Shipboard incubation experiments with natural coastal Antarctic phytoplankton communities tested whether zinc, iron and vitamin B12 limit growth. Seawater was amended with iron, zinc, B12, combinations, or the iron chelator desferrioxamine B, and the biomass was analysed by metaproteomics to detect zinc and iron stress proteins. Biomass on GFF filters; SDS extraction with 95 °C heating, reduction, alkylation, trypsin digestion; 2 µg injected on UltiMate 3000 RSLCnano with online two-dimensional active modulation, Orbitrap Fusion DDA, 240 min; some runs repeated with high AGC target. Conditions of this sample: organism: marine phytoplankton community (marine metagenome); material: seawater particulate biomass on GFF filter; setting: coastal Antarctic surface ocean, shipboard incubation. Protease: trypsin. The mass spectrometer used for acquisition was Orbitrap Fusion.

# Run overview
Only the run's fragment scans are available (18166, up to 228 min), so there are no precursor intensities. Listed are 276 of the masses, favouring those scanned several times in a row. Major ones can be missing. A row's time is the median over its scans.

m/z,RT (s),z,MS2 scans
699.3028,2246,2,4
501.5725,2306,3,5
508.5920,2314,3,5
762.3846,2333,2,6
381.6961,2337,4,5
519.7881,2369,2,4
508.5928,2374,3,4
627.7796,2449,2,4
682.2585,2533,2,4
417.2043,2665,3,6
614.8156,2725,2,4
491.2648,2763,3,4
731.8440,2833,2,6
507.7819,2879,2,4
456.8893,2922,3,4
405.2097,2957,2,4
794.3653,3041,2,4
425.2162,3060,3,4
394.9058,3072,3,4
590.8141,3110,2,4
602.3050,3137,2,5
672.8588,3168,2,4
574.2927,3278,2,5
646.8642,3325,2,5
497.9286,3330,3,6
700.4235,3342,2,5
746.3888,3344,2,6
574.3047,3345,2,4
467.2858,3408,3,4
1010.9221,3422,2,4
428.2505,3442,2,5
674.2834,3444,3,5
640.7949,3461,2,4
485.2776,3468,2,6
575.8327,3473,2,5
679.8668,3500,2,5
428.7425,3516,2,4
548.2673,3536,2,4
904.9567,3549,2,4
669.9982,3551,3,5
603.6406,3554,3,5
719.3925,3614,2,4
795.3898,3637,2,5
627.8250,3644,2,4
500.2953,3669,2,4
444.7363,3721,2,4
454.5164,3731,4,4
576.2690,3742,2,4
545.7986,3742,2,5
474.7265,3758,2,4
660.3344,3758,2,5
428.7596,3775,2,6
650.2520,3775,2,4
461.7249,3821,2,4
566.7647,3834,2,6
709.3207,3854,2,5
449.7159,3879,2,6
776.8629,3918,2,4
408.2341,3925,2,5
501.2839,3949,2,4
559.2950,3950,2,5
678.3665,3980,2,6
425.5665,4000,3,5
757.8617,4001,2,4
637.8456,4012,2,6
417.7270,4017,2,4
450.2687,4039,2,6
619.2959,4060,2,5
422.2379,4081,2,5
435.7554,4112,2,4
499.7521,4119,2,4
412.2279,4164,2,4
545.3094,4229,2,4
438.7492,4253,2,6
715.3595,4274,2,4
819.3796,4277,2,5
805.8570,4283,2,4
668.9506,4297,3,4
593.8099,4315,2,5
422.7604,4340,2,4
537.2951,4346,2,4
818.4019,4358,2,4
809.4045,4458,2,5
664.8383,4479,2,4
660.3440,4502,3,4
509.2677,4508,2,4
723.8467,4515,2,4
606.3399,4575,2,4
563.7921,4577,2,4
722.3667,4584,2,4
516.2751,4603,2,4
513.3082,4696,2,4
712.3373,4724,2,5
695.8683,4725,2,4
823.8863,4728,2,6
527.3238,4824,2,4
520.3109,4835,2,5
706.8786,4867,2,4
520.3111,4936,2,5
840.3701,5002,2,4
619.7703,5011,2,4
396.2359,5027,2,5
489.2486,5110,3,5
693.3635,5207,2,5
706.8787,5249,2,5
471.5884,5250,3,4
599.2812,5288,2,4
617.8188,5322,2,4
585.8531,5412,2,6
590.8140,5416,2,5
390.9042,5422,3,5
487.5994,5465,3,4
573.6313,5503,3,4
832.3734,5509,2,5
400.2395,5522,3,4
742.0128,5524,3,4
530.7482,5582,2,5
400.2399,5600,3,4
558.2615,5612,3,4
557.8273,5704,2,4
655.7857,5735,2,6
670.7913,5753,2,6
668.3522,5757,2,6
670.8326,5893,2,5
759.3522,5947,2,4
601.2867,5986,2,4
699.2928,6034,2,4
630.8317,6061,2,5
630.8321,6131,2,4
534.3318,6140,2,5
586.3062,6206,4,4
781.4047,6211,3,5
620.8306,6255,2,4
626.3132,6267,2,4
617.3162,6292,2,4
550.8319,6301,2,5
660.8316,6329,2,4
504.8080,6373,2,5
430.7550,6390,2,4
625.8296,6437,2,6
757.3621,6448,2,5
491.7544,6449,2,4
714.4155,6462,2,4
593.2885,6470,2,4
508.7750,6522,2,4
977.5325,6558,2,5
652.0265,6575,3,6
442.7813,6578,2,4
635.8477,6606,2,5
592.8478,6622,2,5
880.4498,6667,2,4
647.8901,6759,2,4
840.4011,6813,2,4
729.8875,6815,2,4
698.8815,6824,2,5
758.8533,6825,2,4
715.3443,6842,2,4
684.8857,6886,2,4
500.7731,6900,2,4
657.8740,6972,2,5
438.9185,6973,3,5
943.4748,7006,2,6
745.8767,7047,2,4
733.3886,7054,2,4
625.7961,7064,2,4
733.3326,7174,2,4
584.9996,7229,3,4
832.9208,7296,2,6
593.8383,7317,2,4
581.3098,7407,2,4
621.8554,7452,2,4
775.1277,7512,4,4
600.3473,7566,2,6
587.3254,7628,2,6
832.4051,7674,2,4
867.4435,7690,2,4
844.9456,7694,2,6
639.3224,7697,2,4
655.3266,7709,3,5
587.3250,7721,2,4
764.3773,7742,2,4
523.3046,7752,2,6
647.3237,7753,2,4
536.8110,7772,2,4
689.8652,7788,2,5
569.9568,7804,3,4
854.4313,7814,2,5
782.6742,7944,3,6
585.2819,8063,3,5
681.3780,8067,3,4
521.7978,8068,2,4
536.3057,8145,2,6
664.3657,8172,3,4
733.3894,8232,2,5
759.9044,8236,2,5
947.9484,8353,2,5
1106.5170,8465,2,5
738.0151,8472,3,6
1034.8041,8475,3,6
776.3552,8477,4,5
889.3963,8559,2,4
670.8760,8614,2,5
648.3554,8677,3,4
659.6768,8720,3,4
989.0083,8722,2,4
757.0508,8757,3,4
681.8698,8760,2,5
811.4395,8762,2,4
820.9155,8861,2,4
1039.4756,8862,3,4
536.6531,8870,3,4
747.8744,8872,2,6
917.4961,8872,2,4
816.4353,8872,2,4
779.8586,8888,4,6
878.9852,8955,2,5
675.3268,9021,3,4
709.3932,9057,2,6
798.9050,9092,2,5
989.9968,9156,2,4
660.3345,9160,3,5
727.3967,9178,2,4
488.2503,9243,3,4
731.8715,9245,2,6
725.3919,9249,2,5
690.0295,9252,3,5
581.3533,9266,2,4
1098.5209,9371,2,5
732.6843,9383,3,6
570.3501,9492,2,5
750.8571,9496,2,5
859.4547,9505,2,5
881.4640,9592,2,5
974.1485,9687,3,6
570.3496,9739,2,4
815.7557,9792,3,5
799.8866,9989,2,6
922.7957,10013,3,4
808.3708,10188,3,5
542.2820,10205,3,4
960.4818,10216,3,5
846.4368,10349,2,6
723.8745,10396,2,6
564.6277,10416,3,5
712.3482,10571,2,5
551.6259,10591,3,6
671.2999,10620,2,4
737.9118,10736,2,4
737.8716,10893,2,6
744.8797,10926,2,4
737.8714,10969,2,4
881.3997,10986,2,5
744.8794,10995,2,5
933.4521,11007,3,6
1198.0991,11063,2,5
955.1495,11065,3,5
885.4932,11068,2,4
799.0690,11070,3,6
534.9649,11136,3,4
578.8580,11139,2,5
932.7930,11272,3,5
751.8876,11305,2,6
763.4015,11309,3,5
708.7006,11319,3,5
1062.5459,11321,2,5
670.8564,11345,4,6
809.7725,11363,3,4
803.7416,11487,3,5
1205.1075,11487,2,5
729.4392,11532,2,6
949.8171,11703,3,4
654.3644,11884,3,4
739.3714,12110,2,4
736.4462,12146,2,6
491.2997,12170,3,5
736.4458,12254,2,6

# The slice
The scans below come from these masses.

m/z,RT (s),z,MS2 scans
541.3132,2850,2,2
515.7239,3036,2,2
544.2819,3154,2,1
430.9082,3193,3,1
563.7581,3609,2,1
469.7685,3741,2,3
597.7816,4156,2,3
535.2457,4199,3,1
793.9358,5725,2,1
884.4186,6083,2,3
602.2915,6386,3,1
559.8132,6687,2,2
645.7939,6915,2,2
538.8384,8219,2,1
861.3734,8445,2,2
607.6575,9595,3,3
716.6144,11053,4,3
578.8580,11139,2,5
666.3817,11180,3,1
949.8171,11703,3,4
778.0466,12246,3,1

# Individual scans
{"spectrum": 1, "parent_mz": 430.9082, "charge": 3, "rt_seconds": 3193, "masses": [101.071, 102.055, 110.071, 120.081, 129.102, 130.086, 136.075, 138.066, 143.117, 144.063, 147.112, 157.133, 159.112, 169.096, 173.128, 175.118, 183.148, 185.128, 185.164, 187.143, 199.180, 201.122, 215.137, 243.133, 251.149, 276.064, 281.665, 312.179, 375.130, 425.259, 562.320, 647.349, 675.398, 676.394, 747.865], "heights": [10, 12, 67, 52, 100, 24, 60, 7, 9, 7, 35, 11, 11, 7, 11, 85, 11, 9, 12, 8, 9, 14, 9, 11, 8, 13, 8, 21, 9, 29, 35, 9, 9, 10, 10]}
Proposed sequence: KVDC[+57.0215]ILHLHR
Confidence in the match: 99%
Matched peaks: 110.071 [immonium H], 175.118 [y1], 281.665 [y4^2], 312.179 [y2], 375.130 [int(VDC[+57.0215])], 425.259 [y3], 562.320 [y4], 675.398 [y5]

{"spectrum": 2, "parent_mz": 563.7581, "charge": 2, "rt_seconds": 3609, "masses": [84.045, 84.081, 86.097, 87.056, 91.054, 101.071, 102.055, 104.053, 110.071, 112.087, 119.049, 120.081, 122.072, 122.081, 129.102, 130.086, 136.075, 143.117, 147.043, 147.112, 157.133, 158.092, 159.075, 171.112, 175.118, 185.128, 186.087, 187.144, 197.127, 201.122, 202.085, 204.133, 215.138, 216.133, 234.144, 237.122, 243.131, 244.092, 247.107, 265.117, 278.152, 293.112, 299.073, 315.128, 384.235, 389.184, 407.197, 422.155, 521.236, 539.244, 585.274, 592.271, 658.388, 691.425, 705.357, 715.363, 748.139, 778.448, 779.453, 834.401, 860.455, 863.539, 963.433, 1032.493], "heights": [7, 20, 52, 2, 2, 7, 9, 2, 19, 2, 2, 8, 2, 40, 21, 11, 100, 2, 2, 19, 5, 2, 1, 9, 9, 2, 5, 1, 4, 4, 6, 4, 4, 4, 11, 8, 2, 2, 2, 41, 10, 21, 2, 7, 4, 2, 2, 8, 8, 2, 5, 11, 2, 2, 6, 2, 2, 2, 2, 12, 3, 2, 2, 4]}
Proposed sequence: no peptide assigned

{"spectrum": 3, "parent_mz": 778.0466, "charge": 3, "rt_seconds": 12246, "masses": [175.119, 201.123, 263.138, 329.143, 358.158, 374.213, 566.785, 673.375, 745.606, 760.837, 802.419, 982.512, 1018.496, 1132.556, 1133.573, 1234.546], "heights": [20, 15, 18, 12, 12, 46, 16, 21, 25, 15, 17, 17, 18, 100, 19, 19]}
Proposed sequence: VTNVDLEDLVDTTDEWIAQR
Confidence in the match: 90%
Matched peaks: 175.119 [y1], 201.123 [b2], 329.143 [int(NVD)], 358.158 [int(DLE)], 374.213 [y3], 673.375 [y5], 802.419 [y6], 1018.496 [y8]

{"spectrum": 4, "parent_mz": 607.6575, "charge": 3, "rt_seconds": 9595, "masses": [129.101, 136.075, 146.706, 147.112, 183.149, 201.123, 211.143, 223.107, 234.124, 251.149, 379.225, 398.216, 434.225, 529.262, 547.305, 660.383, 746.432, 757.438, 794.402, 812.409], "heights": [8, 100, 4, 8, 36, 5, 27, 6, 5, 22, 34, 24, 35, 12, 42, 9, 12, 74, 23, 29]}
Proposed sequence: IHFMLTSYAPIISAEK
Confidence in the match: 99%
Matched peaks: 129.101 [y1-H2O], 136.075 [immonium Y], 147.112 [y1], 183.149 [int(PI-CO)], 201.123 [int(IS)], 211.143 [int(PI)], 251.149 [b2], 379.225 [y7^2], 398.216 [b3], 434.225 [y4], 529.262 [b4], 547.305 [y5], 660.383 [y6], 757.438 [y7], 812.409 [b7-H2O]

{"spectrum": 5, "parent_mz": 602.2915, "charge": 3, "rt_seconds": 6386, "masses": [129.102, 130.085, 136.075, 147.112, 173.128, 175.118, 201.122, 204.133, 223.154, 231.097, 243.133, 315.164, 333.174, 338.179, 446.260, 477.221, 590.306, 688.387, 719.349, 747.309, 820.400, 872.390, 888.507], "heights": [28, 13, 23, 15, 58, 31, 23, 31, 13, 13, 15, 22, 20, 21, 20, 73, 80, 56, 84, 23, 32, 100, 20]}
Proposed sequence: TVHGFSGADLTEIC[+71.0371]QR
Confidence in the match: 75%
Lower-ranked matches: something else (prob. 25%)
Matched peaks: 173.128 [a2], 175.118 [y1], 201.122 [b2], 231.097 [int(TE)], 243.133 [int(EI)], 338.179 [b3], 477.221 [y3], 590.306 [y4], 719.349 [y5], 820.400 [y6], 872.390 [b9]

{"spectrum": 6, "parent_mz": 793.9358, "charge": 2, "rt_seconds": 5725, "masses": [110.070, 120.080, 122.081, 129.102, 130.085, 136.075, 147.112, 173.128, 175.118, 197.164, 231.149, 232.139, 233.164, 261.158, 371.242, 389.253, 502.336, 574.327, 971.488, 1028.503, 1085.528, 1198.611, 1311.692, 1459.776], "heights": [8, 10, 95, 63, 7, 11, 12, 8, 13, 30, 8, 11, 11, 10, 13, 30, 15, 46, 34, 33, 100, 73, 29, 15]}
Proposed sequence: KFIIGGPQGDAGLTGR
Confidence in the match: 99%
Matched peaks: 120.080 [immonium F], 175.118 [y1], 232.139 [y2], 233.164 [int(FI-CO)], 261.158 [int(FI)], 371.242 [b3-H2O], 389.253 [b3], 502.336 [b4], 574.327 [y6], 971.488 [y10], 1028.503 [y11], 1085.528 [y12], 1198.611 [y13], 1311.692 [y14]

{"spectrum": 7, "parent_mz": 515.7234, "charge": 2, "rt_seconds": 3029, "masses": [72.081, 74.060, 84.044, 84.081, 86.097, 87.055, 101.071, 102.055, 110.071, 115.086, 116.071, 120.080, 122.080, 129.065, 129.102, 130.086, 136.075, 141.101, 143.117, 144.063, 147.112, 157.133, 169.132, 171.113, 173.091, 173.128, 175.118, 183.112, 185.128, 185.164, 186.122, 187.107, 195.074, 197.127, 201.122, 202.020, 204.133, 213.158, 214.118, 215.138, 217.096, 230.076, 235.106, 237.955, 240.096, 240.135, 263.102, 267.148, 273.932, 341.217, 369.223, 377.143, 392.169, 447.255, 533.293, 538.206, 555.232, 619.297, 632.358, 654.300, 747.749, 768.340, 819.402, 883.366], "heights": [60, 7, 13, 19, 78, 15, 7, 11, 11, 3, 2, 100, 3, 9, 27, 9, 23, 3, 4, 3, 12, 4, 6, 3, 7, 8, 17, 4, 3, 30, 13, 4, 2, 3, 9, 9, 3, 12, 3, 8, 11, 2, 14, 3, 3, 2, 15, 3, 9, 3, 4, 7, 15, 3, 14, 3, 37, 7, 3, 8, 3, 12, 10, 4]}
Proposed sequence: FDNVYGC[+57.0215]R
Confidence in the match: 99%
Matched peaks: 72.081 [immonium V], 87.055 [immonium N], 120.080 [immonium F], 136.075 [immonium Y], 175.118 [y1], 186.122 [int(NV-CO)], 214.118 [int(NV)], 230.076 [int(DN)], 235.106 [a2], 263.102 [b2], 377.143 [b3], 392.169 [y3], 538.206 [y4-NH3], 555.232 [y4], 654.300 [y5], 768.340 [y6], 883.366 [y7]

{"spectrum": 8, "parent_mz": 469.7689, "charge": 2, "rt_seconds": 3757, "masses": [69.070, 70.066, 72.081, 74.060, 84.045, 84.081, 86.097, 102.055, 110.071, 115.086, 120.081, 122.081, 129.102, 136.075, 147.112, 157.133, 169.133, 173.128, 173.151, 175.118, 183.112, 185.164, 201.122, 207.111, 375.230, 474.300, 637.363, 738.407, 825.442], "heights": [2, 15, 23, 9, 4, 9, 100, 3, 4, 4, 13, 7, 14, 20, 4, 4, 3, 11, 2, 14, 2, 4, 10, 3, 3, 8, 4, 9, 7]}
Proposed sequence: LSTYVVTR
Confidence in the match: 95%
Matched peaks: 72.081 [immonium V], 74.060 [immonium T], 86.097 [immonium L/I], 136.075 [immonium Y], 173.128 [a2], 175.118 [y1], 183.112 [b2-H2O], 201.122 [b2], 375.230 [y3], 474.300 [y4], 637.363 [y5], 738.407 [y6], 825.442 [y7]

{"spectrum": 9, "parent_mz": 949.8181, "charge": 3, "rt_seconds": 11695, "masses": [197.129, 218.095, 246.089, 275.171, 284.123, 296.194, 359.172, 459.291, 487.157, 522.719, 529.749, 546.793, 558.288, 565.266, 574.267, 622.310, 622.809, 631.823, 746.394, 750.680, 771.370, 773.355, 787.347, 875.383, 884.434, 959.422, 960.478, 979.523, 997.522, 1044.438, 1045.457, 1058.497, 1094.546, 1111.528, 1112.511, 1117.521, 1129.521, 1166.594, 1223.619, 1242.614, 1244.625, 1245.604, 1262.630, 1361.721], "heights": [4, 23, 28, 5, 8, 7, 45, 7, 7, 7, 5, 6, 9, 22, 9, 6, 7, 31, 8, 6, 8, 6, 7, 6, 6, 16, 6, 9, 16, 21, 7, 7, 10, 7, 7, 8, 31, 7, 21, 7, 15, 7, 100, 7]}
Proposed sequence: NMISGAAQADVALLMVPADGNFTTAIQK
Confidence in the match: 99%
Matched peaks: 197.129 [int(VP)], 218.095 [a2], 246.089 [b2], 275.171 [y2], 284.123 [int(PAD)], 359.172 [b3], 459.291 [y4], 574.267 [b6], 622.809 [y12-H2O^2], 631.823 [y12^2], 773.355 [b8], 959.422 [b10], 979.523 [y9], 1058.497 [b11], 1094.546 [y10], 1111.528 [b12-H2O], 1112.511 [b12-NH3], 1129.521 [b12], 1242.614 [b13], 1244.625 [y12-H2O], 1245.604 [y12-NH3], 1262.630 [y12], 1361.721 [y13]

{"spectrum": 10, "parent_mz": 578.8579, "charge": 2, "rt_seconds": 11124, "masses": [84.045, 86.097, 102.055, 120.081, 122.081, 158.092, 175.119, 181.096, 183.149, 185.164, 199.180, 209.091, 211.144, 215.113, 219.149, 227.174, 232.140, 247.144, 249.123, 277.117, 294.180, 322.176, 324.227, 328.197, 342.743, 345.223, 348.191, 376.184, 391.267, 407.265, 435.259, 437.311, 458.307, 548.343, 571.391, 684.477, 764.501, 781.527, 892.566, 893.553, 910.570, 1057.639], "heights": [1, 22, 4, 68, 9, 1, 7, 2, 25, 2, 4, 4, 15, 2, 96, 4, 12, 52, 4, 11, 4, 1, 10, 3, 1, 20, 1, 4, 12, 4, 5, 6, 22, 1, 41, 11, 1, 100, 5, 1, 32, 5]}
Proposed sequence: unassigned

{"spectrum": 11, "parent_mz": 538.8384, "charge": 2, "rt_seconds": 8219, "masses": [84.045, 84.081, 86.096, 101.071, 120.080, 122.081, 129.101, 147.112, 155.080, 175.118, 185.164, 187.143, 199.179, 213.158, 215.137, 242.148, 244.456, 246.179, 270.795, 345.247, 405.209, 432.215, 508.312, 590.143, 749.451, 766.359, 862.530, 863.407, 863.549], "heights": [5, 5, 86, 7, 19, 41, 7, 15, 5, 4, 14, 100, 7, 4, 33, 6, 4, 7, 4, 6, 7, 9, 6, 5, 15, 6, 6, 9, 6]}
Proposed sequence: TLIIQYVVK
Confidence in the match: 99%
Matched peaks: 84.045 [immonium Q-NH3], 84.081 [immonium K-NH3], 86.096 [immonium L/I], 101.071 [immonium Q], 129.101 [y1-H2O], 147.112 [y1], 187.143 [a2], 215.137 [b2], 242.148 [int(IQ)], 246.179 [y2], 345.247 [y3], 405.209 [int(IQY)], 508.312 [y4], 749.451 [y6], 862.530 [y7]

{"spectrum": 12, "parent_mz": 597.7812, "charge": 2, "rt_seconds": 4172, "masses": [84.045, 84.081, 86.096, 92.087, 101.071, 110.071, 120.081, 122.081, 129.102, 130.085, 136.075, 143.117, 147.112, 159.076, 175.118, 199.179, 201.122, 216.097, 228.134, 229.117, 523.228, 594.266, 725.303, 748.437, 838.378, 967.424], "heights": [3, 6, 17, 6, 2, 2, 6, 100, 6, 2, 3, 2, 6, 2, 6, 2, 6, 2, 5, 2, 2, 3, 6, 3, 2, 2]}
Proposed sequence: GAVEIMASTC[+57.0215]R
Confidence in the match: 99%
Matched peaks: 84.045 [immonium E-H2O], 86.096 [immonium L/I], 101.071 [a2], 175.118 [y1], 228.134 [b3], 523.228 [y4], 594.266 [y5], 725.303 [y6], 838.378 [y7], 967.424 [y8]

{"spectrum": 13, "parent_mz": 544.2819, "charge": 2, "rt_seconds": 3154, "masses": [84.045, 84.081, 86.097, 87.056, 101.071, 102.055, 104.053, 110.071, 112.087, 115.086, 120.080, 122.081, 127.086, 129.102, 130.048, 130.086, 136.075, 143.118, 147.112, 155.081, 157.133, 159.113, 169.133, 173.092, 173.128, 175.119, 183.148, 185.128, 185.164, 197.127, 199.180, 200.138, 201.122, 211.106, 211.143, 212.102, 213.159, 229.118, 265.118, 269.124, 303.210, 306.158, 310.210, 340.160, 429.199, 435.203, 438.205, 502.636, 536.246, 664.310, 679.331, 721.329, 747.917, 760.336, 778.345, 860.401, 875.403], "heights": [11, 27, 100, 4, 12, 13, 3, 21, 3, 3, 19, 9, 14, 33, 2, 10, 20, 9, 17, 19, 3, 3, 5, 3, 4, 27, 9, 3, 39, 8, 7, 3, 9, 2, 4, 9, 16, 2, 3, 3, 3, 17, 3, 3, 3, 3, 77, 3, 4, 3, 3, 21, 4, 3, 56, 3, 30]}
Proposed sequence: VLPGGGATEMR
Confidence in the match: 99%
Matched peaks: 84.045 [immonium E-H2O], 86.097 [immonium L/I], 102.055 [immonium E], 104.053 [immonium M], 112.087 [immonium R-NH3], 127.086 [int(PG-CO)], 155.081 [int(PG)], 173.092 [int(AT)], 175.119 [y1], 183.148 [int(LP-CO)], 185.164 [a2], 211.143 [int(LP)], 212.102 [int(PGG)], 213.159 [b2], 269.124 [int(PGGG)], 306.158 [y2], 310.210 [b3], 340.160 [int(PGGGA)], 429.199 [y9-H2O^2], 435.203 [y3], 438.205 [y9^2], 536.246 [y4], 664.310 [y6], 721.329 [y7], 760.336 [y8-H2O], 778.345 [y8], 875.403 [y9]

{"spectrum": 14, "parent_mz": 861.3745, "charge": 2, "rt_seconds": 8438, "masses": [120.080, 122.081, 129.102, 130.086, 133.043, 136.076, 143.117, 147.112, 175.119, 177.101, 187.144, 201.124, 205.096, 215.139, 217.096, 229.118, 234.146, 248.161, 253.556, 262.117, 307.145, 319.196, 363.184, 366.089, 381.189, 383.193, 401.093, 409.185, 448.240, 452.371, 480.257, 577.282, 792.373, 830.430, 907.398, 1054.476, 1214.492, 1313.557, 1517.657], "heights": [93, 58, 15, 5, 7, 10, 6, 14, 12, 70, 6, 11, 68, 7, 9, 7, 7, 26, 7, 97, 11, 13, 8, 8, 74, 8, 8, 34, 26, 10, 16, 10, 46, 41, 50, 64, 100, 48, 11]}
Proposed sequence: GFGFVC[+57.0215]FDSQEEATK
Confidence in the match: 99%
Matched peaks: 120.080 [immonium F], 129.102 [y1-H2O], 130.086 [y1-NH3], 133.043 [immonium C(cam)], 147.112 [y1], 177.101 [a2], 205.096 [b2], 248.161 [y2], 262.117 [b3], 319.196 [y3], 381.189 [a4], 409.185 [b4], 448.240 [y4], 577.282 [y5], 792.373 [y7], 907.398 [y8], 1054.476 [y9], 1214.492 [y10], 1313.557 [y11], 1517.657 [y13]

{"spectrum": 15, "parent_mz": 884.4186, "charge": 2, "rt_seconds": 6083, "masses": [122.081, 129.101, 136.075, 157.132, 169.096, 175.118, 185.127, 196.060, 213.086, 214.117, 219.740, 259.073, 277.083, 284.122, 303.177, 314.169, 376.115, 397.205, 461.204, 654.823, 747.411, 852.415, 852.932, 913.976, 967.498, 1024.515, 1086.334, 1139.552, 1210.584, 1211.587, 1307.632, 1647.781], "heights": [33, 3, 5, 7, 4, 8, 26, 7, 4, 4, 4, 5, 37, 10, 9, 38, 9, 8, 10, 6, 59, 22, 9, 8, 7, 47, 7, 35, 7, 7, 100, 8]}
Proposed sequence: LAEM[+15.9949]PADGGYPAYLGAR
Confidence in the match: 75%
Lower-ranked matches: something else (prob. 25%)
Matched peaks: 136.075 [immonium Y], 157.132 [a2], 169.096 [int(PA)], 175.118 [y1], 185.127 [b2], 259.073 [int(EM[+15.9949]-H2O)], 277.083 [int(EM[+15.9949])], 284.122 [int(PAD)], 303.177 [y3], 314.169 [b3], 397.205 [b4-CH4SO], 461.204 [b4], 747.411 [y7], 852.415 [precursor-CH4SO^2], 967.498 [y9], 1024.515 [y10], 1139.552 [y11], 1210.584 [y12], 1211.587 [y12+i], 1307.632 [y13]

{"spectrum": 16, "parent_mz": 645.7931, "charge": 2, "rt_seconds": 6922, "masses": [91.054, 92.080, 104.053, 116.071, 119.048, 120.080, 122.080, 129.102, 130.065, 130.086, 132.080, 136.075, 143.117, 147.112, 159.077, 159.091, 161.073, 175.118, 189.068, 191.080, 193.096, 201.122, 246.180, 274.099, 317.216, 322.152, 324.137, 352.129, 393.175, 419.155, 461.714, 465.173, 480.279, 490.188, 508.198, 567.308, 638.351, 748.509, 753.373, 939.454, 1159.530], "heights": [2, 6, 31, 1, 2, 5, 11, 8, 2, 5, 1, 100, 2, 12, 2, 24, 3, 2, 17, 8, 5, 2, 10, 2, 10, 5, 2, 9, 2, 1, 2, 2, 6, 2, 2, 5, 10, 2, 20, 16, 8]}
Proposed sequence: MGYWDASYAVK
Confidence in the match: 99%
Matched peaks: 104.053 [immonium M], 129.102 [y1-H2O], 130.086 [y1-NH3], 136.075 [immonium Y], 147.112 [y1], 159.077 [int(AS)], 159.091 [immonium W], 161.073 [a2], 189.068 [b2], 246.180 [y2], 274.099 [int(DAS)], 317.216 [y3], 324.137 [a3], 352.129 [b3], 393.175 [int(ASYA)], 461.714 [y8-NH3^2], 465.173 [int(YWD)], 480.279 [y4], 567.308 [y5], 638.351 [y6], 753.373 [y7], 939.454 [y8], 1159.530 [y10]

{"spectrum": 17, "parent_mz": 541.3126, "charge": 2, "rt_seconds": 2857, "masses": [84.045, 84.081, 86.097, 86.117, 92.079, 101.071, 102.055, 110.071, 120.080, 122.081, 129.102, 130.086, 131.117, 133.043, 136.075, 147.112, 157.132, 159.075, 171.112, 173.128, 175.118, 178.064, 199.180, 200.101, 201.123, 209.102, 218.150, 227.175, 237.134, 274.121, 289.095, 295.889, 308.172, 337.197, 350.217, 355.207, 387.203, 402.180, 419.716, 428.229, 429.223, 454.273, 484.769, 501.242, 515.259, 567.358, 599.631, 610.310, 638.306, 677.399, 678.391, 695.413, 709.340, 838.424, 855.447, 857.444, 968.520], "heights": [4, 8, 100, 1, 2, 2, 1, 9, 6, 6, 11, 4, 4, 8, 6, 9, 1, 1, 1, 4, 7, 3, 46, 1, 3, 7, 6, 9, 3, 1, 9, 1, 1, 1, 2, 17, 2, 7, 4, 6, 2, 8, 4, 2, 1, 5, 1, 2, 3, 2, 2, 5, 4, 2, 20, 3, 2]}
Proposed sequence: IIC[+57.0215]QIVHAK
Confidence in the match: 99%
Matched peaks: 84.045 [immonium Q-NH3], 84.081 [immonium K-NH3], 86.097 [immonium L/I], 101.071 [immonium Q], 110.071 [immonium H], 129.102 [y1-H2O], 130.086 [y1-NH3], 133.043 [immonium C(cam)], 147.112 [y1], 199.180 [a2], 201.123 [y2-NH3], 209.102 [int(HA)], 218.150 [y2], 227.175 [b2], 237.134 [int(VH)], 274.121 [int(IC[+57.0215])], 289.095 [int(C[+57.0215]Q)], 308.172 [int(VHA)], 337.197 [y3-H2O], 350.217 [int(IVH)], 355.207 [y3], 387.203 [b3], 402.180 [int(IC[+57.0215]Q)], 419.716 [y7-NH3^2], 428.229 [y7^2], 454.273 [y4], 484.769 [y8^2], 501.242 [int(C[+57.0215]QIV)], 515.259 [b4], 567.358 [y5], 678.391 [y6-NH3], 695.413 [y6], 838.424 [y7-NH3], 855.447 [y7], 968.520 [y8]

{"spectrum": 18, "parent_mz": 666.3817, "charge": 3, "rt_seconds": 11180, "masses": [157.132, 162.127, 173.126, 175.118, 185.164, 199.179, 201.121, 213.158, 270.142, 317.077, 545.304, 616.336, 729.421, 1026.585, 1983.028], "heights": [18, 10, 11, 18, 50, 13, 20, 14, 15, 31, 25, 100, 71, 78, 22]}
Proposed sequence: VLSSIIAATDPSLLAQIER
Confidence in the match: 90%
Matched peaks: 173.126 [int(LS-CO)], 175.118 [y1], 185.164 [a2], 201.121 [int(LS)], 213.158 [b2], 545.304 [y4], 616.336 [y5], 729.421 [y6], 1026.585 [y9]

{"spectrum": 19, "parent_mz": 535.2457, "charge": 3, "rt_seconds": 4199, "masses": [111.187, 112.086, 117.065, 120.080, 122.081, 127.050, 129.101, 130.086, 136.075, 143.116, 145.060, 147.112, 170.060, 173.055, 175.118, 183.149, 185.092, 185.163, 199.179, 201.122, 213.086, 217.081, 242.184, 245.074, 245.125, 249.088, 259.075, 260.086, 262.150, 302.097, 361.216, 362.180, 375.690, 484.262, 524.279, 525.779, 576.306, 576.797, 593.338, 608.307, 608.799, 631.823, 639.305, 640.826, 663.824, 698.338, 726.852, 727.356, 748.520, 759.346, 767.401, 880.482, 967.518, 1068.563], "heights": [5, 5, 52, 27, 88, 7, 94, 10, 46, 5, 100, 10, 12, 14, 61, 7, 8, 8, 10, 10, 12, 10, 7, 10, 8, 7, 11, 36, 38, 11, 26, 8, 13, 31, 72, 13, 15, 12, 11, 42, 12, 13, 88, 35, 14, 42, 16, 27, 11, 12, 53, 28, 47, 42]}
Proposed sequence: SGDEM[+15.9949]TSLKDYVSR
Confidence in the match: 99%
Matched peaks: 112.086 [immonium R-NH3], 117.065 [a2], 127.050 [b2-H2O], 136.075 [immonium Y], 145.060 [b2], 173.055 [int(GD)], 175.118 [y1], 201.122 [int(SL)], 217.081 [int(DE-CO)], 242.184 [int(LK)], 245.074 [int(DE)], 245.125 [y2-NH3], 249.088 [int(M[+15.9949]T)], 260.086 [b3], 262.150 [y2], 302.097 [int(GDE)], 361.216 [y3], 375.690 [y6-NH3^2], 484.262 [y8^2], 524.279 [y4], 525.779 [y9-H2O^2], 576.306 [y10-CH4SO^2], 608.307 [y10^2], 639.305 [y5], 663.824 [y11-H2O^2], 767.401 [y6], 880.482 [y7], 967.518 [y8], 1068.563 [y9]

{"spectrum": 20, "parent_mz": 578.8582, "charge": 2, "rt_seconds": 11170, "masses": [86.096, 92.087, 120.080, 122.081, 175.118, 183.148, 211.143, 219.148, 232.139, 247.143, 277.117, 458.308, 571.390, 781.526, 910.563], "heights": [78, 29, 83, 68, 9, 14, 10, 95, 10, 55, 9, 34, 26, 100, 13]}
Proposed sequence: none found

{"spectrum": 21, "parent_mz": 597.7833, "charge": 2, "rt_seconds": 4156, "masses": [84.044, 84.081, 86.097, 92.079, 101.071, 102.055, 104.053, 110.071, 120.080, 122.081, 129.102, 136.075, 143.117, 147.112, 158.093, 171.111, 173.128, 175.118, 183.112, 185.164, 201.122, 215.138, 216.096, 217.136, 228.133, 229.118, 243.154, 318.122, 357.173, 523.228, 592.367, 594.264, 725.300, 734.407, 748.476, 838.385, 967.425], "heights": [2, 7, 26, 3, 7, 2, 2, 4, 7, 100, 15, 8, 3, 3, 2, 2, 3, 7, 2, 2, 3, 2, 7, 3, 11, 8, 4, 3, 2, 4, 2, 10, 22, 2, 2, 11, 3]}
The same precursor as scan 12 and at about the same time. Shared peaks include that scan's b3, y1, y4, y5, y6, y7 and y8.
Proposed sequence: GAVEIMASTC[+57.0215]R
Confidence in the match: 99%
Matched peaks: 84.044 [immonium E-H2O], 86.097 [immonium L/I], 101.071 [a2], 102.055 [immonium E], 104.053 [immonium M], 158.093 [y1-NH3], 175.118 [y1], 228.133 [b3], 318.122 [y2-NH3], 357.173 [b4], 523.228 [y4], 594.264 [y5], 725.300 [y6], 838.385 [y7], 967.425 [y8]

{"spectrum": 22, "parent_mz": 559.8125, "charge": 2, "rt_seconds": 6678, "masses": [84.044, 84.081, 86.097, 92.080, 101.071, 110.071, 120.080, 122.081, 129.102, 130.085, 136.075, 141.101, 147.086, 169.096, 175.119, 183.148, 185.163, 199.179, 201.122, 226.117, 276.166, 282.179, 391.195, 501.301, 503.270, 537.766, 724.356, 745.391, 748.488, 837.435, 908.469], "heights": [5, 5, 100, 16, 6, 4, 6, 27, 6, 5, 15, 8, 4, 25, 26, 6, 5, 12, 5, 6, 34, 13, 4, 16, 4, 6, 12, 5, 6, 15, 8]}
Proposed sequence: IPALYGIDTR
Confidence in the match: 99%
Matched peaks: 86.097 [immonium L/I], 136.075 [immonium Y], 141.101 [int(PA-CO)], 169.096 [int(PA)], 175.119 [y1], 183.148 [a2], 276.166 [y2], 282.179 [b3], 391.195 [y3], 503.270 [y9^2], 724.356 [y6], 837.435 [y7], 908.469 [y8]

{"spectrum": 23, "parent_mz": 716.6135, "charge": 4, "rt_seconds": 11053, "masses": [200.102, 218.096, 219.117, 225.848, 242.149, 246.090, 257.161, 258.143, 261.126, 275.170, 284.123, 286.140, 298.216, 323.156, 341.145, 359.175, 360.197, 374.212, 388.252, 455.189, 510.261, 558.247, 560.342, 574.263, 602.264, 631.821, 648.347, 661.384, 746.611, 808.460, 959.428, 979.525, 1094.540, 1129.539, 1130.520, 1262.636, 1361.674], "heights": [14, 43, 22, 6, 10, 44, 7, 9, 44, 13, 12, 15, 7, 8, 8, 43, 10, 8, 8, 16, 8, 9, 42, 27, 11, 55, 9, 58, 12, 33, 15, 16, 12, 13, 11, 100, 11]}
Against scan 9, the neutral mass is about 15.99 Da heavier. Shared peaks include scan 9's b6, b10, b12, y2, y9, y10, y12 and y12^2.
Proposed sequence: NMISGAAQADVALLM[+15.9949]VPADGNFTTAIQK
Confidence in the match: 90%
Matched peaks: 200.102 [int(AQ)], 218.096 [a2], 242.149 [int(IQ)], 246.090 [b2], 257.161 [y2-H2O], 258.143 [y2-NH3], 261.126 [int(LM[+15.9949])], 275.170 [y2], 284.123 [int(PAD)], 286.140 [int(ADV)], 341.145 [int(PADG)], 359.175 [b3], 360.197 [int(LM[+15.9949]V)], 374.212 [int(LLM[+15.9949])], 388.252 [y3], 455.189 [int(PADGN)], 560.342 [y5], 574.263 [b6], 631.821 [y12^2], 661.384 [y6], 808.460 [y7], 959.428 [b10], 979.525 [y9], 1094.540 [y10], 1129.539 [b12], 1262.636 [y12]

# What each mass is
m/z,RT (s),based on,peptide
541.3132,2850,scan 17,IIC[+57.0215]QIVHAK
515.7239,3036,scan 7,FDNVYGC[+57.0215]R
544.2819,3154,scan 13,VLPGGGATEMR
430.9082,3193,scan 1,KVDC[+57.0215]ILHLHR
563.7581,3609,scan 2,unlabelled
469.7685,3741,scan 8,LSTYVVTR
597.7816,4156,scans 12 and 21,GAVEIMASTC[+57.0215]R
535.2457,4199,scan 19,SGDEM[+15.9949]TSLKDYVSR
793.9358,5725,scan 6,KFIIGGPQGDAGLTGR
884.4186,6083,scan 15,LAEM[+15.9949]PADGGYPAYLGAR (uncertain)
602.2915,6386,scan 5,TVHGFSGADLTEIC[+71.0371]QR (uncertain)
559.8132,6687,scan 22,IPALYGIDTR
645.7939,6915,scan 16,MGYWDASYAVK
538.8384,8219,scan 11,TLIIQYVVK
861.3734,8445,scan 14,GFGFVC[+57.0215]FDSQEEATK
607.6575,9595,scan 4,IHFMLTSYAPIISAEK
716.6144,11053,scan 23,NMISGAAQADVALLM[+15.9949]VPADGNFTTAIQK
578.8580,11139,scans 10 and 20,unlabelled
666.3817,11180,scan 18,VLSSIIAATDPSLLAQIER
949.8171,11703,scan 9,NMISGAAQADVALLMVPADGNFTTAIQK
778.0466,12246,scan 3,VTNVDLEDLVDTTDEWIAQR